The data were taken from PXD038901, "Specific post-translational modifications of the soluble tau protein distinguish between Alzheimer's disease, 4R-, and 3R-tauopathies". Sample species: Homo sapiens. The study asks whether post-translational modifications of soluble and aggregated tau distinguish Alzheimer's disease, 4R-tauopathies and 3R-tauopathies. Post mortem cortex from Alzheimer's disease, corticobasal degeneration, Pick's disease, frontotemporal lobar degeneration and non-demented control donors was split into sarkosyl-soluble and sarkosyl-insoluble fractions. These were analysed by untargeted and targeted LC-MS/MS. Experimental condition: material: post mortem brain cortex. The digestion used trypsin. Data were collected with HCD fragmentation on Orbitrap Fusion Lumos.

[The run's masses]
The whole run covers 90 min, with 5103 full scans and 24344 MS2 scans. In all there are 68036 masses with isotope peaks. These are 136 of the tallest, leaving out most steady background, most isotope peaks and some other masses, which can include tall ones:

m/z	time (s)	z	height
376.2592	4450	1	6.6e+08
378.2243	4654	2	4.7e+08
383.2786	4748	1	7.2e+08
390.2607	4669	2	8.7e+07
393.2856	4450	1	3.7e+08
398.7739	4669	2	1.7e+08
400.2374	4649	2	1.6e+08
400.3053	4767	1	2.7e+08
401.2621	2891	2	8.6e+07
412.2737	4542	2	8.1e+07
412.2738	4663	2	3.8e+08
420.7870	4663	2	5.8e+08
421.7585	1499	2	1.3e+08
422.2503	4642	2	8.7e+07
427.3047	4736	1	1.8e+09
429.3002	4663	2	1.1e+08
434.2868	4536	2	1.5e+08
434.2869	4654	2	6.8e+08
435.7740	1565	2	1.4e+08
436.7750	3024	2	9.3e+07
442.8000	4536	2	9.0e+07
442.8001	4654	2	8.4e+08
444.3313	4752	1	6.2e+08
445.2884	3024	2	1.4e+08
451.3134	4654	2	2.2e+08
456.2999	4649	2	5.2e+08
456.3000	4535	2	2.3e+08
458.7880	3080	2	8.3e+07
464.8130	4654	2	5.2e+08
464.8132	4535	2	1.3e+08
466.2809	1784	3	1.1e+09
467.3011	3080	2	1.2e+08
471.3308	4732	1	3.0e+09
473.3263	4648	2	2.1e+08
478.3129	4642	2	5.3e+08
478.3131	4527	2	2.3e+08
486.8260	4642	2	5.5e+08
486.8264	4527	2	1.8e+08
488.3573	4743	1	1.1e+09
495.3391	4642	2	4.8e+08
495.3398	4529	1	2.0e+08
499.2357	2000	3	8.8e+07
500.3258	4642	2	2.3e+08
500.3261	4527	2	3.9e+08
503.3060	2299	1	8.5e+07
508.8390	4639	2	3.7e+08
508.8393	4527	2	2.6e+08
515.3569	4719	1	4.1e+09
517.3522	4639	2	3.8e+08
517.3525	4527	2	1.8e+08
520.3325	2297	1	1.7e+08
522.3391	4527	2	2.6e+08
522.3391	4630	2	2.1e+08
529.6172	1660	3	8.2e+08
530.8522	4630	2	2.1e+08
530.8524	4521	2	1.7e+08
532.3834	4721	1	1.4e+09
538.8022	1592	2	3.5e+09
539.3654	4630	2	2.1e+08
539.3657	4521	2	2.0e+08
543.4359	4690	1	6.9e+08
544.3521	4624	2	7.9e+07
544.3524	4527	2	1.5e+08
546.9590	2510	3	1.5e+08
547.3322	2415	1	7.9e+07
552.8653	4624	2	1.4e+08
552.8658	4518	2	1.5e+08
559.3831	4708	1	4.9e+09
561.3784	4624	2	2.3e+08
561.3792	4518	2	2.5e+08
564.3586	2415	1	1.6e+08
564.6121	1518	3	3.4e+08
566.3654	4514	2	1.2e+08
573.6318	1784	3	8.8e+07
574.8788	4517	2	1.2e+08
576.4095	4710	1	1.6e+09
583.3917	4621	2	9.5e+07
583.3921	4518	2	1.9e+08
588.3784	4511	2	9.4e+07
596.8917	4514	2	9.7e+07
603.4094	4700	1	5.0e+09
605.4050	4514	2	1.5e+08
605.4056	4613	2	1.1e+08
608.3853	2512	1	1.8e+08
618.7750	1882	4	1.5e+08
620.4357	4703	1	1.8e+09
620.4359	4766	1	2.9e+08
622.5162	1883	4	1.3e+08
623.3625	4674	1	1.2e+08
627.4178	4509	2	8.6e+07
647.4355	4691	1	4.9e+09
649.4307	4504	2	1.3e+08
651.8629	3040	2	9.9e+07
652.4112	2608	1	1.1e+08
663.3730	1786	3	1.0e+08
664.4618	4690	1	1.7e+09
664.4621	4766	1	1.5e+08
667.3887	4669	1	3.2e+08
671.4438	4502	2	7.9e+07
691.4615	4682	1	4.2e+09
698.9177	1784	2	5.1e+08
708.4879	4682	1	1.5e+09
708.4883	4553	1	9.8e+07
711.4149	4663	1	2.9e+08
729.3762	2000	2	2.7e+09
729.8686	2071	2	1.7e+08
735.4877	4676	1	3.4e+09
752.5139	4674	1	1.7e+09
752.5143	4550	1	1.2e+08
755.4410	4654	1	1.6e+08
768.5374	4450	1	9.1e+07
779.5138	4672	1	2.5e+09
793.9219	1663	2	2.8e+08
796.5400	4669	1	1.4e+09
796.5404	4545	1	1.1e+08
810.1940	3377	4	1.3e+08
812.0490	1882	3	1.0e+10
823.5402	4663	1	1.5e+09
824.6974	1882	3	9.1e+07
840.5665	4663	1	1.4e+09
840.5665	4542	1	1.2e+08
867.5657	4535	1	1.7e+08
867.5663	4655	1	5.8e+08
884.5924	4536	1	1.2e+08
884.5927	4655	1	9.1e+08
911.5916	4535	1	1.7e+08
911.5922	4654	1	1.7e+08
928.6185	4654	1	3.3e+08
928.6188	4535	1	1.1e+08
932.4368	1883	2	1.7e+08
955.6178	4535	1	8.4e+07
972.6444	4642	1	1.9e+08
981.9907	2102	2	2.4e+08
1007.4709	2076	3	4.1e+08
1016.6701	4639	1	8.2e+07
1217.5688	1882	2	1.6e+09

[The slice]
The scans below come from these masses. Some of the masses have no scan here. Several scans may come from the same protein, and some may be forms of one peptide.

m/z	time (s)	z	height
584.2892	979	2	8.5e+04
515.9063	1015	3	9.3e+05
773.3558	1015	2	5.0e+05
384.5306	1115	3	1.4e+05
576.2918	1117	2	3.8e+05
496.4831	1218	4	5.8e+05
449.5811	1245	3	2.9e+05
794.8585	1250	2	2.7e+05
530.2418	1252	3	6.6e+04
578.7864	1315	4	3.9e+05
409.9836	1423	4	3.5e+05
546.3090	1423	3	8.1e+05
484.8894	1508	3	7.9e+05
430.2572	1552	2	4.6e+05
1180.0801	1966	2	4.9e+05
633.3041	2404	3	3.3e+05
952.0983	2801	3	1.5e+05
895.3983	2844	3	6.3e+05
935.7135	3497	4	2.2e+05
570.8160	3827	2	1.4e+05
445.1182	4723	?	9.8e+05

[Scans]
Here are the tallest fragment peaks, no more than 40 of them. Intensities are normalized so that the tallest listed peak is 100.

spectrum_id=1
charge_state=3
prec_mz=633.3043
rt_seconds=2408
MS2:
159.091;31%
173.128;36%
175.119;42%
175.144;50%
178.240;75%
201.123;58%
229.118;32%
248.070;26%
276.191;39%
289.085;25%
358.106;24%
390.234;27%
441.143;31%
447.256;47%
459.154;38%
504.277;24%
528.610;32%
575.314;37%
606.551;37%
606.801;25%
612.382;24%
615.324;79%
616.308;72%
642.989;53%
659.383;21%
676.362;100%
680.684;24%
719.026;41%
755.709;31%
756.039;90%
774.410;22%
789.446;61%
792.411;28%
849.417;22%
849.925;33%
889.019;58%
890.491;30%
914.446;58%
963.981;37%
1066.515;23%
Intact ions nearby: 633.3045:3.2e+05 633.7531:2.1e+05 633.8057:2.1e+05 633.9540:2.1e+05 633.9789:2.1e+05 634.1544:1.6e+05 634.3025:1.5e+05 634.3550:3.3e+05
Proposed sequence: FVRFEHGGQDSVYWK[+43.0058] (0.35)
Source protein: F-box only protein 2 (FBXO2, Q9UK22), if the peptide is right
Peak assignments: 159.09 immonium W

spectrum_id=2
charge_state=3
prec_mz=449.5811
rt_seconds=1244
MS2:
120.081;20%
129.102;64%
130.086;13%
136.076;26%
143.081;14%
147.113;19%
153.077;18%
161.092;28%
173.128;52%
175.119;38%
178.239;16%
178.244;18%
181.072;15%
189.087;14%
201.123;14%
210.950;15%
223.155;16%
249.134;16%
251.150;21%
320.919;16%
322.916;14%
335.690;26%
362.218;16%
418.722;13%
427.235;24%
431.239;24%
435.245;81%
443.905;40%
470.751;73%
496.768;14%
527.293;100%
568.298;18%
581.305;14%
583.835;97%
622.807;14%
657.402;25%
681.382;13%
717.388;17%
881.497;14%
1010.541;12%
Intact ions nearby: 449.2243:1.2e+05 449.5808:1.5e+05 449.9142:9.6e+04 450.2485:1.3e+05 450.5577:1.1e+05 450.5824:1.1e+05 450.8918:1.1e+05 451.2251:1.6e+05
Proposed sequence: SLTNTLDTPTKR (0.40)
Source protein: Hydroxysteroid dehydrogenase-like protein 2 (HSDL2, Q6YN16), if the peptide is right
Peak assignments: 173.13 a2 | 175.12 y1 | 201.12 b2 | 443.91 p-NH3+++ | 717.39 y6

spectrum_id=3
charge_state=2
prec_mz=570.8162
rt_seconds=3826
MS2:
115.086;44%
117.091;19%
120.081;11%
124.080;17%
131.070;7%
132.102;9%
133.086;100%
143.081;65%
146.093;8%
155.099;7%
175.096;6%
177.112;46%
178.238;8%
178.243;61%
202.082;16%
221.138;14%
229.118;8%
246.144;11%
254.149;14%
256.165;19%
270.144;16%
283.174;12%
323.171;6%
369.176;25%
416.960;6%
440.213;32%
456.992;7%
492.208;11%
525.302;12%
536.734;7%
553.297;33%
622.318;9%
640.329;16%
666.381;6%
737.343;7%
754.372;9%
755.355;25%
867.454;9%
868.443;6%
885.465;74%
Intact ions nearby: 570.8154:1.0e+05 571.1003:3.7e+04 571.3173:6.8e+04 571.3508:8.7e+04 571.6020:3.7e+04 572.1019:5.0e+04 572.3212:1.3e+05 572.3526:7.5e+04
Proposed sequence: [+43.0058]-VLPGVDALSNI (0.40)
Source protein: Phosphoglycerate kinase 1 (PGK1, P00558), if the peptide is right
Peak assignments: 115.09 a1 | 132.10 y1 | 143.08 b1 | 229.12 y2-NH3 | 246.14 y2 | 254.15 int. PGV | 256.17 b2 | 369.18 int. PGVD | 440.21 int. PGVDA | 553.30 int. PGVDAL | 867.45 y9-H2O | 868.44 y9-NH3 | 885.47 y9

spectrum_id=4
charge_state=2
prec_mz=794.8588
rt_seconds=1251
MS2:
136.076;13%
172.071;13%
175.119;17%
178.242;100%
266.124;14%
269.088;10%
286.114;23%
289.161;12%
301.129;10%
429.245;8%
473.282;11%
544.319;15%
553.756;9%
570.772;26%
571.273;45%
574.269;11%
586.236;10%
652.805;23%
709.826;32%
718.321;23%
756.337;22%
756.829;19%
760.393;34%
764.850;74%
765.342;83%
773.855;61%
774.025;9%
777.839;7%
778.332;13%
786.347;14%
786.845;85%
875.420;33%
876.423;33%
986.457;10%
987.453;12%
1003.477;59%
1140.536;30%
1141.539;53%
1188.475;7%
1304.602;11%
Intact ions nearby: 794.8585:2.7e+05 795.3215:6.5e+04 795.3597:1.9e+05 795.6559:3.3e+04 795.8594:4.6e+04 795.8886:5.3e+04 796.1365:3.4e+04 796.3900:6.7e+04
Proposed sequence: [+43.0058]-QNYHQDSEAAINR (0.85)
Source protein: Ferritin heavy chain (FTH1, P02794)
Peak assignments: 136.08 immonium Y | 172.07 b1 | 175.12 y1 | 269.09 b2-NH3 | 286.11 b2 | 289.16 y2 | 473.28 y4 | 544.32 y5 | 570.77 y10++ | 586.24 b4 | 760.39 y7 | 786.35 p-NH3++ | 875.42 y8 | 876.42 y8 M+1 | 986.46 y9-NH3 | 987.45 y9-NH3 M+1 | 1003.48 y9 | 1140.54 y10

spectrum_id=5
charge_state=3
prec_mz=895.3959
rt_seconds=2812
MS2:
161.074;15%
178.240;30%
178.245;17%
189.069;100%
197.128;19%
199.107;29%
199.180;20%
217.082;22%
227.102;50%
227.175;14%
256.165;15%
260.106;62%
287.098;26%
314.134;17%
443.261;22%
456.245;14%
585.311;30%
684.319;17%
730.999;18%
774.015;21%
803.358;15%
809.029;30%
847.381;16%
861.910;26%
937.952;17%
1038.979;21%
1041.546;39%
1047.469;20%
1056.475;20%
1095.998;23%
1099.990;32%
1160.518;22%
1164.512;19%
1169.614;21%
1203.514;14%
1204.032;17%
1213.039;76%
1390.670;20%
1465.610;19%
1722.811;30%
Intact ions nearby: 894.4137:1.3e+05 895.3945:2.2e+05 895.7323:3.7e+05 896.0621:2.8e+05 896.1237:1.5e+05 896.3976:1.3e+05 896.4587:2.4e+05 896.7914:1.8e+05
Proposed sequence: MGAPESGLAEYLFDKHTLGDSDN[+0.9840]ES (0.80)
Source protein: Ferritin heavy chain (FTH1, P02794), if the peptide is right
Peak assignments: 161.07 a2 | 189.07 b2 | 217.08 y2-H2O | 260.11 b3 | 314.13 int. PES | 809.03 y22+++ | 1047.47 y19-H2O++ | 1056.48 y19++ | 1099.99 y20++ | 1164.51 y21++ | 1203.51 y11 | 1204.03 y22-H2O++ | 1213.04 y22++ | 1465.61 y13

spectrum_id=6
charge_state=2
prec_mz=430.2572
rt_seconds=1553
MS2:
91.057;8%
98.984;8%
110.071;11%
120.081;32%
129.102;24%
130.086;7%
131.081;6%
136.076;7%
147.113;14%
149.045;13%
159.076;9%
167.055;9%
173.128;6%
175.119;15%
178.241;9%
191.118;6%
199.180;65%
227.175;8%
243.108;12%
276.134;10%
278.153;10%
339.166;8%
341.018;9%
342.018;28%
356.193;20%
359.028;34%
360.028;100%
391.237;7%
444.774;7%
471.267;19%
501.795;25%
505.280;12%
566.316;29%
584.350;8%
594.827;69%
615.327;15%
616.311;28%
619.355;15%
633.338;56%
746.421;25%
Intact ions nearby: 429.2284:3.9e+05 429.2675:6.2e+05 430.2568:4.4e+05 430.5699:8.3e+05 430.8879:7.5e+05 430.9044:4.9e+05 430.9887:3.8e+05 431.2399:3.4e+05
Proposed sequence: LIQNIMK (0.99)
Source protein: Cysteine desulfurase (NFS1, Q9Y697)
Peak assignments: 129.10 y1-H2O | 130.09 y1-NH3 | 147.11 y1 | 199.18 a2 | 227.18 b2 | 278.15 y2 | 356.19 int. IQN | 391.24 y3 | 505.28 y4 | 616.31 y5-NH3 | 633.34 y5 | 746.42 y6

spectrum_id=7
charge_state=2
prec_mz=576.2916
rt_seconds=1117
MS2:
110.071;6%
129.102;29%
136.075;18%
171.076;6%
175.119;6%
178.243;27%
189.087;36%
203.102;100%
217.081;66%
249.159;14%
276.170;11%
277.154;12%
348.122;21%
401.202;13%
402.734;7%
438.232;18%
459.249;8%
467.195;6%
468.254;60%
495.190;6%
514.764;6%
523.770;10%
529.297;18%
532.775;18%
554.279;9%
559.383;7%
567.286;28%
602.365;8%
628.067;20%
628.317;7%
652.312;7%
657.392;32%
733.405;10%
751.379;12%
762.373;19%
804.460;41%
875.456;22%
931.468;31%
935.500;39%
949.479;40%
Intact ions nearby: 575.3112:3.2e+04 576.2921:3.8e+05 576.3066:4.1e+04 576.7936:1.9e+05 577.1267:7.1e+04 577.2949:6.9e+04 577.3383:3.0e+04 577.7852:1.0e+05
Proposed sequence: SEMFKKPTPS (0.99)
Source protein: Collagen alpha-1(IV) chain (COL4A1, P02462)
Peak assignments: 189.09 a2 | 203.10 y2 | 217.08 b2 | 276.17 int. FK | 348.12 b3 | 401.20 y4 | 402.73 y7++ | 459.25 y8-H2O++ | 467.20 a4 | 468.25 y8++ | 495.19 b4 | 514.76 b9-H2O++ | 523.77 b9++ | 529.30 y5 | 532.78 y9++ | 567.29 p-H2O++ | 657.39 y6 | 751.38 b6 | 804.46 y7 | 931.47 b8-H2O | 935.50 y8 | 949.48 b8

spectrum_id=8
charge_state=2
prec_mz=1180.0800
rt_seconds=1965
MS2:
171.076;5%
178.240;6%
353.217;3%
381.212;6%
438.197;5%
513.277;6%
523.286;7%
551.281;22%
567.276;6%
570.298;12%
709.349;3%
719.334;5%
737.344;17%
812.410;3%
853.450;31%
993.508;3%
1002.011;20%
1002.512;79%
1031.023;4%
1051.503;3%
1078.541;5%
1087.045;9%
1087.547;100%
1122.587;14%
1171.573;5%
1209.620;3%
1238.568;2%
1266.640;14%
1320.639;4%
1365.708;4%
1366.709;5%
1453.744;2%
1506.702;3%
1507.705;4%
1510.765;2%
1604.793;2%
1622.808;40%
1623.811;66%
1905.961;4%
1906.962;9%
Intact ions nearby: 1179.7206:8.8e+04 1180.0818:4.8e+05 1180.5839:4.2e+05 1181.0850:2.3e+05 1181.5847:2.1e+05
Proposed sequence: GEP[+15.9949]GPP[+15.9949]GLP[+15.9949]GSVGSP[+15.9949]GVP[+15.9949]GIGPP[+15.9949]GAR (0.35)
Source protein: Collagen alpha-1(IV) chain (COL4A1, P02462), if the peptide is right
Peak assignments: 381.21 int. PP[+15.9949]GL | 438.20 int. P[+15.9949]GPP[+15.9949]G | 513.28 y5 | 551.28 int. P[+15.9949]GPP[+15.9949]GL | 570.30 y6 | 709.35 a8 | 719.33 b8-H2O | 737.34 b8 | 853.45 y9 | 1002.01 y22++ | 1078.54 y24-NH3++ | 1087.05 y24++ | 1122.59 y12 | 1171.57 p-NH3++ | 1209.62 y13 | 1266.64 y14 | 1365.71 y15 | 1366.71 y15 M+1 | 1506.70 b17 | 1507.71 b17 M+1 | 1604.79 y18-H2O | 1622.81 y18 | 1623.81 y18 M+1 | 1905.96 y21

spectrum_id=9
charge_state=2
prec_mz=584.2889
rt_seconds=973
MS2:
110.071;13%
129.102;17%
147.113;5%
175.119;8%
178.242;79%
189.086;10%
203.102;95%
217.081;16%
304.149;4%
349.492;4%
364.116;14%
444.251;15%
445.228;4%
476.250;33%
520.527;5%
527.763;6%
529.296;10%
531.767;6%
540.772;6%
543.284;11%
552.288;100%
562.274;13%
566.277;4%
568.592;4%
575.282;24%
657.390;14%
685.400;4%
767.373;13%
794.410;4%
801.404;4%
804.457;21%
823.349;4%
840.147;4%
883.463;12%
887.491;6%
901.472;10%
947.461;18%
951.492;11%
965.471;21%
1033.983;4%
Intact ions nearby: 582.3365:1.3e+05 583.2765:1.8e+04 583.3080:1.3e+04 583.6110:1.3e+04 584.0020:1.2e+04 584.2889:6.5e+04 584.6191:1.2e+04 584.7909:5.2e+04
Compared with scan 7, this peptide measures about 15.99 Da heavier. Recurring here: scan 7's b2, y2, y5, y6 and y7. Moved by the same mass, divided by the ion's charge: that scan's b3 to 364.12, b6 to 767.37, b8 to 965.47, b9++ to 531.77, y8 to 951.49.
Proposed sequence: SEM[+15.9949]FKKPTPS (0.99)
Source protein: Collagen alpha-1(IV) chain (COL4A1, P02462)
Peak assignments: 189.09 a2 | 203.10 y2 | 217.08 b2 | 304.15 y3 | 364.12 b3 | 444.25 y8-CH4SO++ | 476.25 y8++ | 529.30 y5 | 531.77 b9++ | 540.77 y9++ | 552.29 p-CH4SO++ | 575.28 p-H2O++ | 657.39 y6 | 767.37 b6 | 804.46 y7 | 887.49 y8-CH4SO | 901.47 b8-CH4SO | 947.46 b8-H2O | 951.49 y8 | 965.47 b8

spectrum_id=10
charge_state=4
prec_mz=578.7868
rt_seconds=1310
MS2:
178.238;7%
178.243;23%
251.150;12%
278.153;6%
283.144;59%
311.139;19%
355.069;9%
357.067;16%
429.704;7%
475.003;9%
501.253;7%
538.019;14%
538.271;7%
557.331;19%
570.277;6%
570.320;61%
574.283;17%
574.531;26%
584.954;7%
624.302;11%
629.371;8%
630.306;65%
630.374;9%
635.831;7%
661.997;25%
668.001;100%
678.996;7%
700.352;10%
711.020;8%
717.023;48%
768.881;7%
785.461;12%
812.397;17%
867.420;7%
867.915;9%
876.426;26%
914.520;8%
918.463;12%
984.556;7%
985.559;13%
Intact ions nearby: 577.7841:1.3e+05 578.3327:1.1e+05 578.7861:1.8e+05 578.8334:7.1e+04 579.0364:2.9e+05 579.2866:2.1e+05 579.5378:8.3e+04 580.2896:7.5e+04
Proposed sequence: YFLHQSHEEREHAEKLMK (0.99)
Source protein: Ferritin heavy chain (FTH1, P02794)
Peak assignments: 251.15 int. LH | 278.15 y2 | 283.14 a2 | 311.14 b2 | 501.25 y16++++ | 538.02 y17++++ | 538.27 y17++++ M+1 | 574.28 p-H2O++++ | 574.53 p-NH3++++ | 630.31 y15+++ | 635.83 y10++ | 668.00 y16+++ | 679.00 b16+++ | 700.35 y11++ | 717.02 y17+++ | 768.88 y12++ | 812.40 y13++ | 867.42 y14-H2O++ | 867.92 y14-NH3++ | 876.43 y14++

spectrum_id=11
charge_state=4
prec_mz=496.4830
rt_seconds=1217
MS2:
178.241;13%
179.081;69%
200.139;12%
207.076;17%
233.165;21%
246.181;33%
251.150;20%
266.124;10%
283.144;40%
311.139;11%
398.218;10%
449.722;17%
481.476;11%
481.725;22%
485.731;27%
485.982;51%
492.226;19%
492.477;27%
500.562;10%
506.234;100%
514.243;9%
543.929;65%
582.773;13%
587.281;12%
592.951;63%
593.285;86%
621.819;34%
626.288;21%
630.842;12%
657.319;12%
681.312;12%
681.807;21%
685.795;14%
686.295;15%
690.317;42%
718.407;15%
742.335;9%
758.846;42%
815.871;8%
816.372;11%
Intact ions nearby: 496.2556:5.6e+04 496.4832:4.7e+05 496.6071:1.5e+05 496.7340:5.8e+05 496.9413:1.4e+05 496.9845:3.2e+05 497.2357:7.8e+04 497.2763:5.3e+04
Proposed sequence: [+43.0058]-YFLHQSHEEREHAEK (0.40)
Source protein: Ferritin heavy chain (FTH1, P02794), if the peptide is right
Peak assignments: 179.08 a1 | 207.08 b1 | 251.15 int. LH | 266.12 int. HQ | 398.22 int. FLH | 449.72 y7++ | 492.23 p-NH3++++ | 492.48 p-NH3++++ M+1 | 500.56 b11+++ | 506.23 y12+++ | 514.24 y8++ | 543.93 y13+++ | 582.77 y9++ | 592.95 y14+++ | 593.29 y14+++ M+1 | 626.29 y10++ | 681.31 y11-H2O++ | 681.81 y11-NH3++ | 690.32 y11++ | 758.85 y12++

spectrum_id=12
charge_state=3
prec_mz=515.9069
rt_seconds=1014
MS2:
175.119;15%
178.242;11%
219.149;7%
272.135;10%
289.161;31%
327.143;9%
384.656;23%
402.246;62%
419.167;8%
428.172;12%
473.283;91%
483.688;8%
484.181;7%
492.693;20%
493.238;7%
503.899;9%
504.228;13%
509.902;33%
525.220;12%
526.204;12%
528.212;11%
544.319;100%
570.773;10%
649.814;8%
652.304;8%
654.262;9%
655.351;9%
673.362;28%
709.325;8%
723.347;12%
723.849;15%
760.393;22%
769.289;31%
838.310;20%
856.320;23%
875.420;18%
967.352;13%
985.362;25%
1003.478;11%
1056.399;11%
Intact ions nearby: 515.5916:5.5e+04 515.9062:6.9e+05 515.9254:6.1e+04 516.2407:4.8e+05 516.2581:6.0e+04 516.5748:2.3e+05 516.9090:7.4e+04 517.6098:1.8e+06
Relative to scan 4, the neutral mass is about 43.00 Da lighter. The peaks in common include scan 4's y1, y2, y4, y5, y7, y8, y9 and y10++.
Proposed sequence: QNYHQDSEAAINR (0.99)
Source protein: Ferritin heavy chain (FTH1, P02794)
Peak assignments: 175.12 y1 | 272.14 y2-NH3 | 289.16 y2 | 327.14 b5-H2O++ | 384.66 b6-H2O++ | 402.25 y3 | 428.17 b7-H2O++ | 473.28 y4 | 492.69 b8-H2O++ | 493.24 y9-H2O++ | 509.90 p-H2O+++ | 525.22 b4-H2O | 526.20 b4-NH3 | 528.21 b9-H2O++ | 544.32 y5 | 570.77 y10++ | 652.30 y11++ | 654.26 b5-NH3 | 655.35 y6-H2O | 673.36 y6 | 709.33 y12++ | 760.39 y7 | 769.29 b6-NH3 | 856.32 b7-NH3 | 875.42 y8 | 985.36 b8-NH3 | 1003.48 y9 | 1056.40 b9-NH3

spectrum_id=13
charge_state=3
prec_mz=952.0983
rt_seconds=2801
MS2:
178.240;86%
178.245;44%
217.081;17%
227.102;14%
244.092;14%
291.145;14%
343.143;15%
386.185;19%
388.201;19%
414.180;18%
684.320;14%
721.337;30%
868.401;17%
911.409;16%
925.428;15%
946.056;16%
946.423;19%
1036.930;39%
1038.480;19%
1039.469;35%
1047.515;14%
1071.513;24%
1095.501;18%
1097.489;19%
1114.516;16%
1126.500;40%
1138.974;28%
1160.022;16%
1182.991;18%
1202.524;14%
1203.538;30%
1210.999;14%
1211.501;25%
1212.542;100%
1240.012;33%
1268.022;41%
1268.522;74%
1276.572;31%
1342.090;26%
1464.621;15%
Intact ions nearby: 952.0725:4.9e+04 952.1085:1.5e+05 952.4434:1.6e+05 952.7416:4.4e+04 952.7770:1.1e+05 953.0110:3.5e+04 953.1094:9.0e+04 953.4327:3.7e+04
Proposed sequence: [+43.0058]-KMGAPESGLAEYLFDKHTLGDSDNES (0.40)
Source protein: Ferritin heavy chain (FTH1, P02794), if the peptide is right
Peak assignments: 217.08 y2-H2O | 343.14 b3-NH3 | 414.18 b4-NH3 | 946.42 p-NH3+++ | 1097.49 b11-NH3 | 1114.52 b11 | 1202.52 y11 | 1203.54 y22-H2O++ | 1212.54 y22++ | 1276.57 y24++ | 1342.09 y25++ | 1464.62 y13

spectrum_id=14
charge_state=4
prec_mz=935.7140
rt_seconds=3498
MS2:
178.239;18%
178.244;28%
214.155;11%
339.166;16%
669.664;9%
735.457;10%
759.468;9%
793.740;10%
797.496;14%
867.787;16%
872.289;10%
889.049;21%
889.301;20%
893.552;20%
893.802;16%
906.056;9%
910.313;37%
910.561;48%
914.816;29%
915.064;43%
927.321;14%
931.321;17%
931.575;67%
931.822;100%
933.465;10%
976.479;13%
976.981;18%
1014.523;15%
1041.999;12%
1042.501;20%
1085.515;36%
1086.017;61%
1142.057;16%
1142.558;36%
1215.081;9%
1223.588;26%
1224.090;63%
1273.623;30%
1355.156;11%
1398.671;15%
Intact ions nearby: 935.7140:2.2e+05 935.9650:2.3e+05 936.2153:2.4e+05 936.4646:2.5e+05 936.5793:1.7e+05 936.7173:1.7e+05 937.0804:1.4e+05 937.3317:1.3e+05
Proposed sequence: QINLELYASYVYLSMSYYFDRDDVALKNFAK (0.60)
Source protein: Ferritin heavy chain (FTH1, P02794), if the peptide is right
Peak assignments: 214.16 a2 | 339.17 b3-NH3 | 976.48 y16++ | 976.98 y16++ M+1 | 1014.52 b9-H2O | 1042.00 y17++ | 1042.50 y17++ M+1 | 1085.52 y18++ | 1086.02 y18++ M+1 | 1142.06 y19++ | 1142.56 y19++ M+1 | 1215.08 y20-NH3++ | 1223.59 y20++ | 1224.09 y20++ M+1

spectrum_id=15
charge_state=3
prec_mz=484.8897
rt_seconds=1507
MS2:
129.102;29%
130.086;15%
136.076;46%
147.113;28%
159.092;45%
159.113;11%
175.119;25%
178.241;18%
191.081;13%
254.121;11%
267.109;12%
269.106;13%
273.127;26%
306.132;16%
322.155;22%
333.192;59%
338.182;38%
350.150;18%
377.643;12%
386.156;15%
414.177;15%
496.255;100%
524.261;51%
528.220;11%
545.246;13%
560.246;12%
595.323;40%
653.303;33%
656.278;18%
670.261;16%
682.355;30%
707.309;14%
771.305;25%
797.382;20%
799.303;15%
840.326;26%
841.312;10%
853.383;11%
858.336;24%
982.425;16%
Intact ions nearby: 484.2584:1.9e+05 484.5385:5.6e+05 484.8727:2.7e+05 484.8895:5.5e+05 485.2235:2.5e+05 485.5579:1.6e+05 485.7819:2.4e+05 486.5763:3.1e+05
Proposed sequence: FEHGGQDSVYWK (0.99)
Source protein: F-box only protein 2 (FBXO2, Q9UK22)
Peak assignments: 129.10 y1-H2O | 130.09 y1-NH3 | 136.08 immonium Y | 147.11 y1 | 159.09 immonium W | 267.11 int. EH | 322.16 int. YW-CO | 333.19 y2 | 350.15 int. YW | 377.64 b7-NH3++ | 386.16 b7++ | 414.18 b3 | 496.26 y3 | 528.22 b5 | 595.32 y4 | 656.28 b6 | 682.36 y5 | 771.31 b7 | 797.38 y6 | 840.33 b8-H2O | 841.31 b8-NH3 | 858.34 b8

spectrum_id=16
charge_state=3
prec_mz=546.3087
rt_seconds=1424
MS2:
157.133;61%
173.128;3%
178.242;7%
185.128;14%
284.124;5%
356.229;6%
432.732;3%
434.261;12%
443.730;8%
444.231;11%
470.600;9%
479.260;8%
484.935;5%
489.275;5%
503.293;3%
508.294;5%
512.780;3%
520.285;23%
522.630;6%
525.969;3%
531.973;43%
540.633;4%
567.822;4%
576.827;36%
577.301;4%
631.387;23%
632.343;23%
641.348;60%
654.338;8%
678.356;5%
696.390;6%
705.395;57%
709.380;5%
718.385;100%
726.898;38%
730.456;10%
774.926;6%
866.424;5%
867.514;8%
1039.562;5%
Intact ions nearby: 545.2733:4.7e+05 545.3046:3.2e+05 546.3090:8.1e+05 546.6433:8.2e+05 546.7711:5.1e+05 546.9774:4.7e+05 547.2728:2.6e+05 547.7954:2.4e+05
Proposed sequence: AIK[+43.0058]ELGDHVTNLRK (0.90)
Source protein: Ferritin heavy chain (FTH1, P02794)
Peak assignments: 157.13 a2 | 185.13 b2 | 356.23 b3 | 434.26 y7++ | 484.94 y12+++ | 520.29 y9++ | 522.63 y13+++ | 540.63 p-NH3+++ | 567.82 y10-H2O++ | 576.83 y10++ | 631.39 y5 | 632.34 y11-H2O++ | 641.35 y11++ | 718.39 y12-NH3++ | 726.90 y12++ | 730.46 y6 | 774.93 y13-NH3++ | 867.51 y7 | 1039.56 y9

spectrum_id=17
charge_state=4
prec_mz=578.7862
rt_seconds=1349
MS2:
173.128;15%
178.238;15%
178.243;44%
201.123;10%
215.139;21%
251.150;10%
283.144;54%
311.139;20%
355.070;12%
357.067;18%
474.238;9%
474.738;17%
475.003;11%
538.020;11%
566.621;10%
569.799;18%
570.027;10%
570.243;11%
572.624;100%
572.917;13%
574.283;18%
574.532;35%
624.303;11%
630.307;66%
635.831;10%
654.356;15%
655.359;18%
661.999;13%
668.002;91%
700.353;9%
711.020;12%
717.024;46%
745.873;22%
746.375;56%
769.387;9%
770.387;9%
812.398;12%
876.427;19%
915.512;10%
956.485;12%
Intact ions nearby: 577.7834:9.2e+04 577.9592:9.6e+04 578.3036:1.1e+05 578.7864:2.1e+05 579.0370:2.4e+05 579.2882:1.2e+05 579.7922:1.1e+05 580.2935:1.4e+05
Same precursor as scan 10. The peaks in common include that scan's y10++, y11++, y13++, y14++, y15+++, y16+++, y17+++ and y17++++.
Proposed sequence: YFLHQSHEEREHAEKLMK (0.90)
Source protein: Ferritin heavy chain (FTH1, P02794)
Peak assignments: 251.15 int. LH | 283.14 a2 | 311.14 b2 | 538.02 y17++++ | 574.28 p-H2O++++ | 574.53 p-NH3++++ | 630.31 y15+++ | 635.83 y10++ | 668.00 y16+++ | 700.35 y11++ | 717.02 y17+++ | 812.40 y13++ | 876.43 y14++

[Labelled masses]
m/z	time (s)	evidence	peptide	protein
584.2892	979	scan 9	SEM[+15.9949]FKKPTPS	COL4A1
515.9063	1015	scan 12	QNYHQDSEAAINR	FTH1
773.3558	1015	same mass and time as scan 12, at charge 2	QNYHQDSEAAINR	FTH1
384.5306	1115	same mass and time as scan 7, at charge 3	SEMFKKPTPS	COL4A1
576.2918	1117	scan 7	SEMFKKPTPS	COL4A1
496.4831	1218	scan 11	[+43.0058]-YFLHQSHEEREHAEK (only a guess)	FTH1, if the peptide is right
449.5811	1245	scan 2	SLTNTLDTPTKR (only a guess)	HSDL2, if the peptide is right
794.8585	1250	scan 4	[+43.0058]-QNYHQDSEAAINR	FTH1
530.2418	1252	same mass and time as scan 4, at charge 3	[+43.0058]-QNYHQDSEAAINR	FTH1
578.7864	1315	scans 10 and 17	YFLHQSHEEREHAEKLMK	FTH1
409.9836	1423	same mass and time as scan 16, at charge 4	AIK[+43.0058]ELGDHVTNLRK	FTH1
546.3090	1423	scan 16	AIK[+43.0058]ELGDHVTNLRK	FTH1
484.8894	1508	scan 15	FEHGGQDSVYWK	FBXO2
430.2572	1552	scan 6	LIQNIMK	NFS1
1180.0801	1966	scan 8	GEP[+15.9949]GPP[+15.9949]GLP[+15.9949]GSVGSP[+15.9949]GVP[+15.9949]GIGPP[+15.9949]GAR (only a guess)	COL4A1, if the peptide is right
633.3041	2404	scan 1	FVRFEHGGQDSVYWK[+43.0058] (only a guess)	FBXO2, if the peptide is right
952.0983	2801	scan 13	[+43.0058]-KMGAPESGLAEYLFDKHTLGDSDNES (only a guess)	FTH1, if the peptide is right
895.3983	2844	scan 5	MGAPESGLAEYLFDKHTLGDSDN[+0.9840]ES (uncertain)	FTH1, if the peptide is right
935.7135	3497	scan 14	QINLELYASYVYLSMSYYFDRDDVALKNFAK (uncertain)	FTH1, if the peptide is right
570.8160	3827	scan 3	[+43.0058]-VLPGVDALSNI (only a guess)	PGK1, if the peptide is right
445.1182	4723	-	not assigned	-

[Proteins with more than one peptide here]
- Scans 4, 10, 12, 16 and 17: 3 peptides of Ferritin heavy chain (FTH1, P02794). These scans cover residues 11-23, 55-72 and 145-158 of its 183 residues. Scans 5, 11, 13 and 14 may belong here too.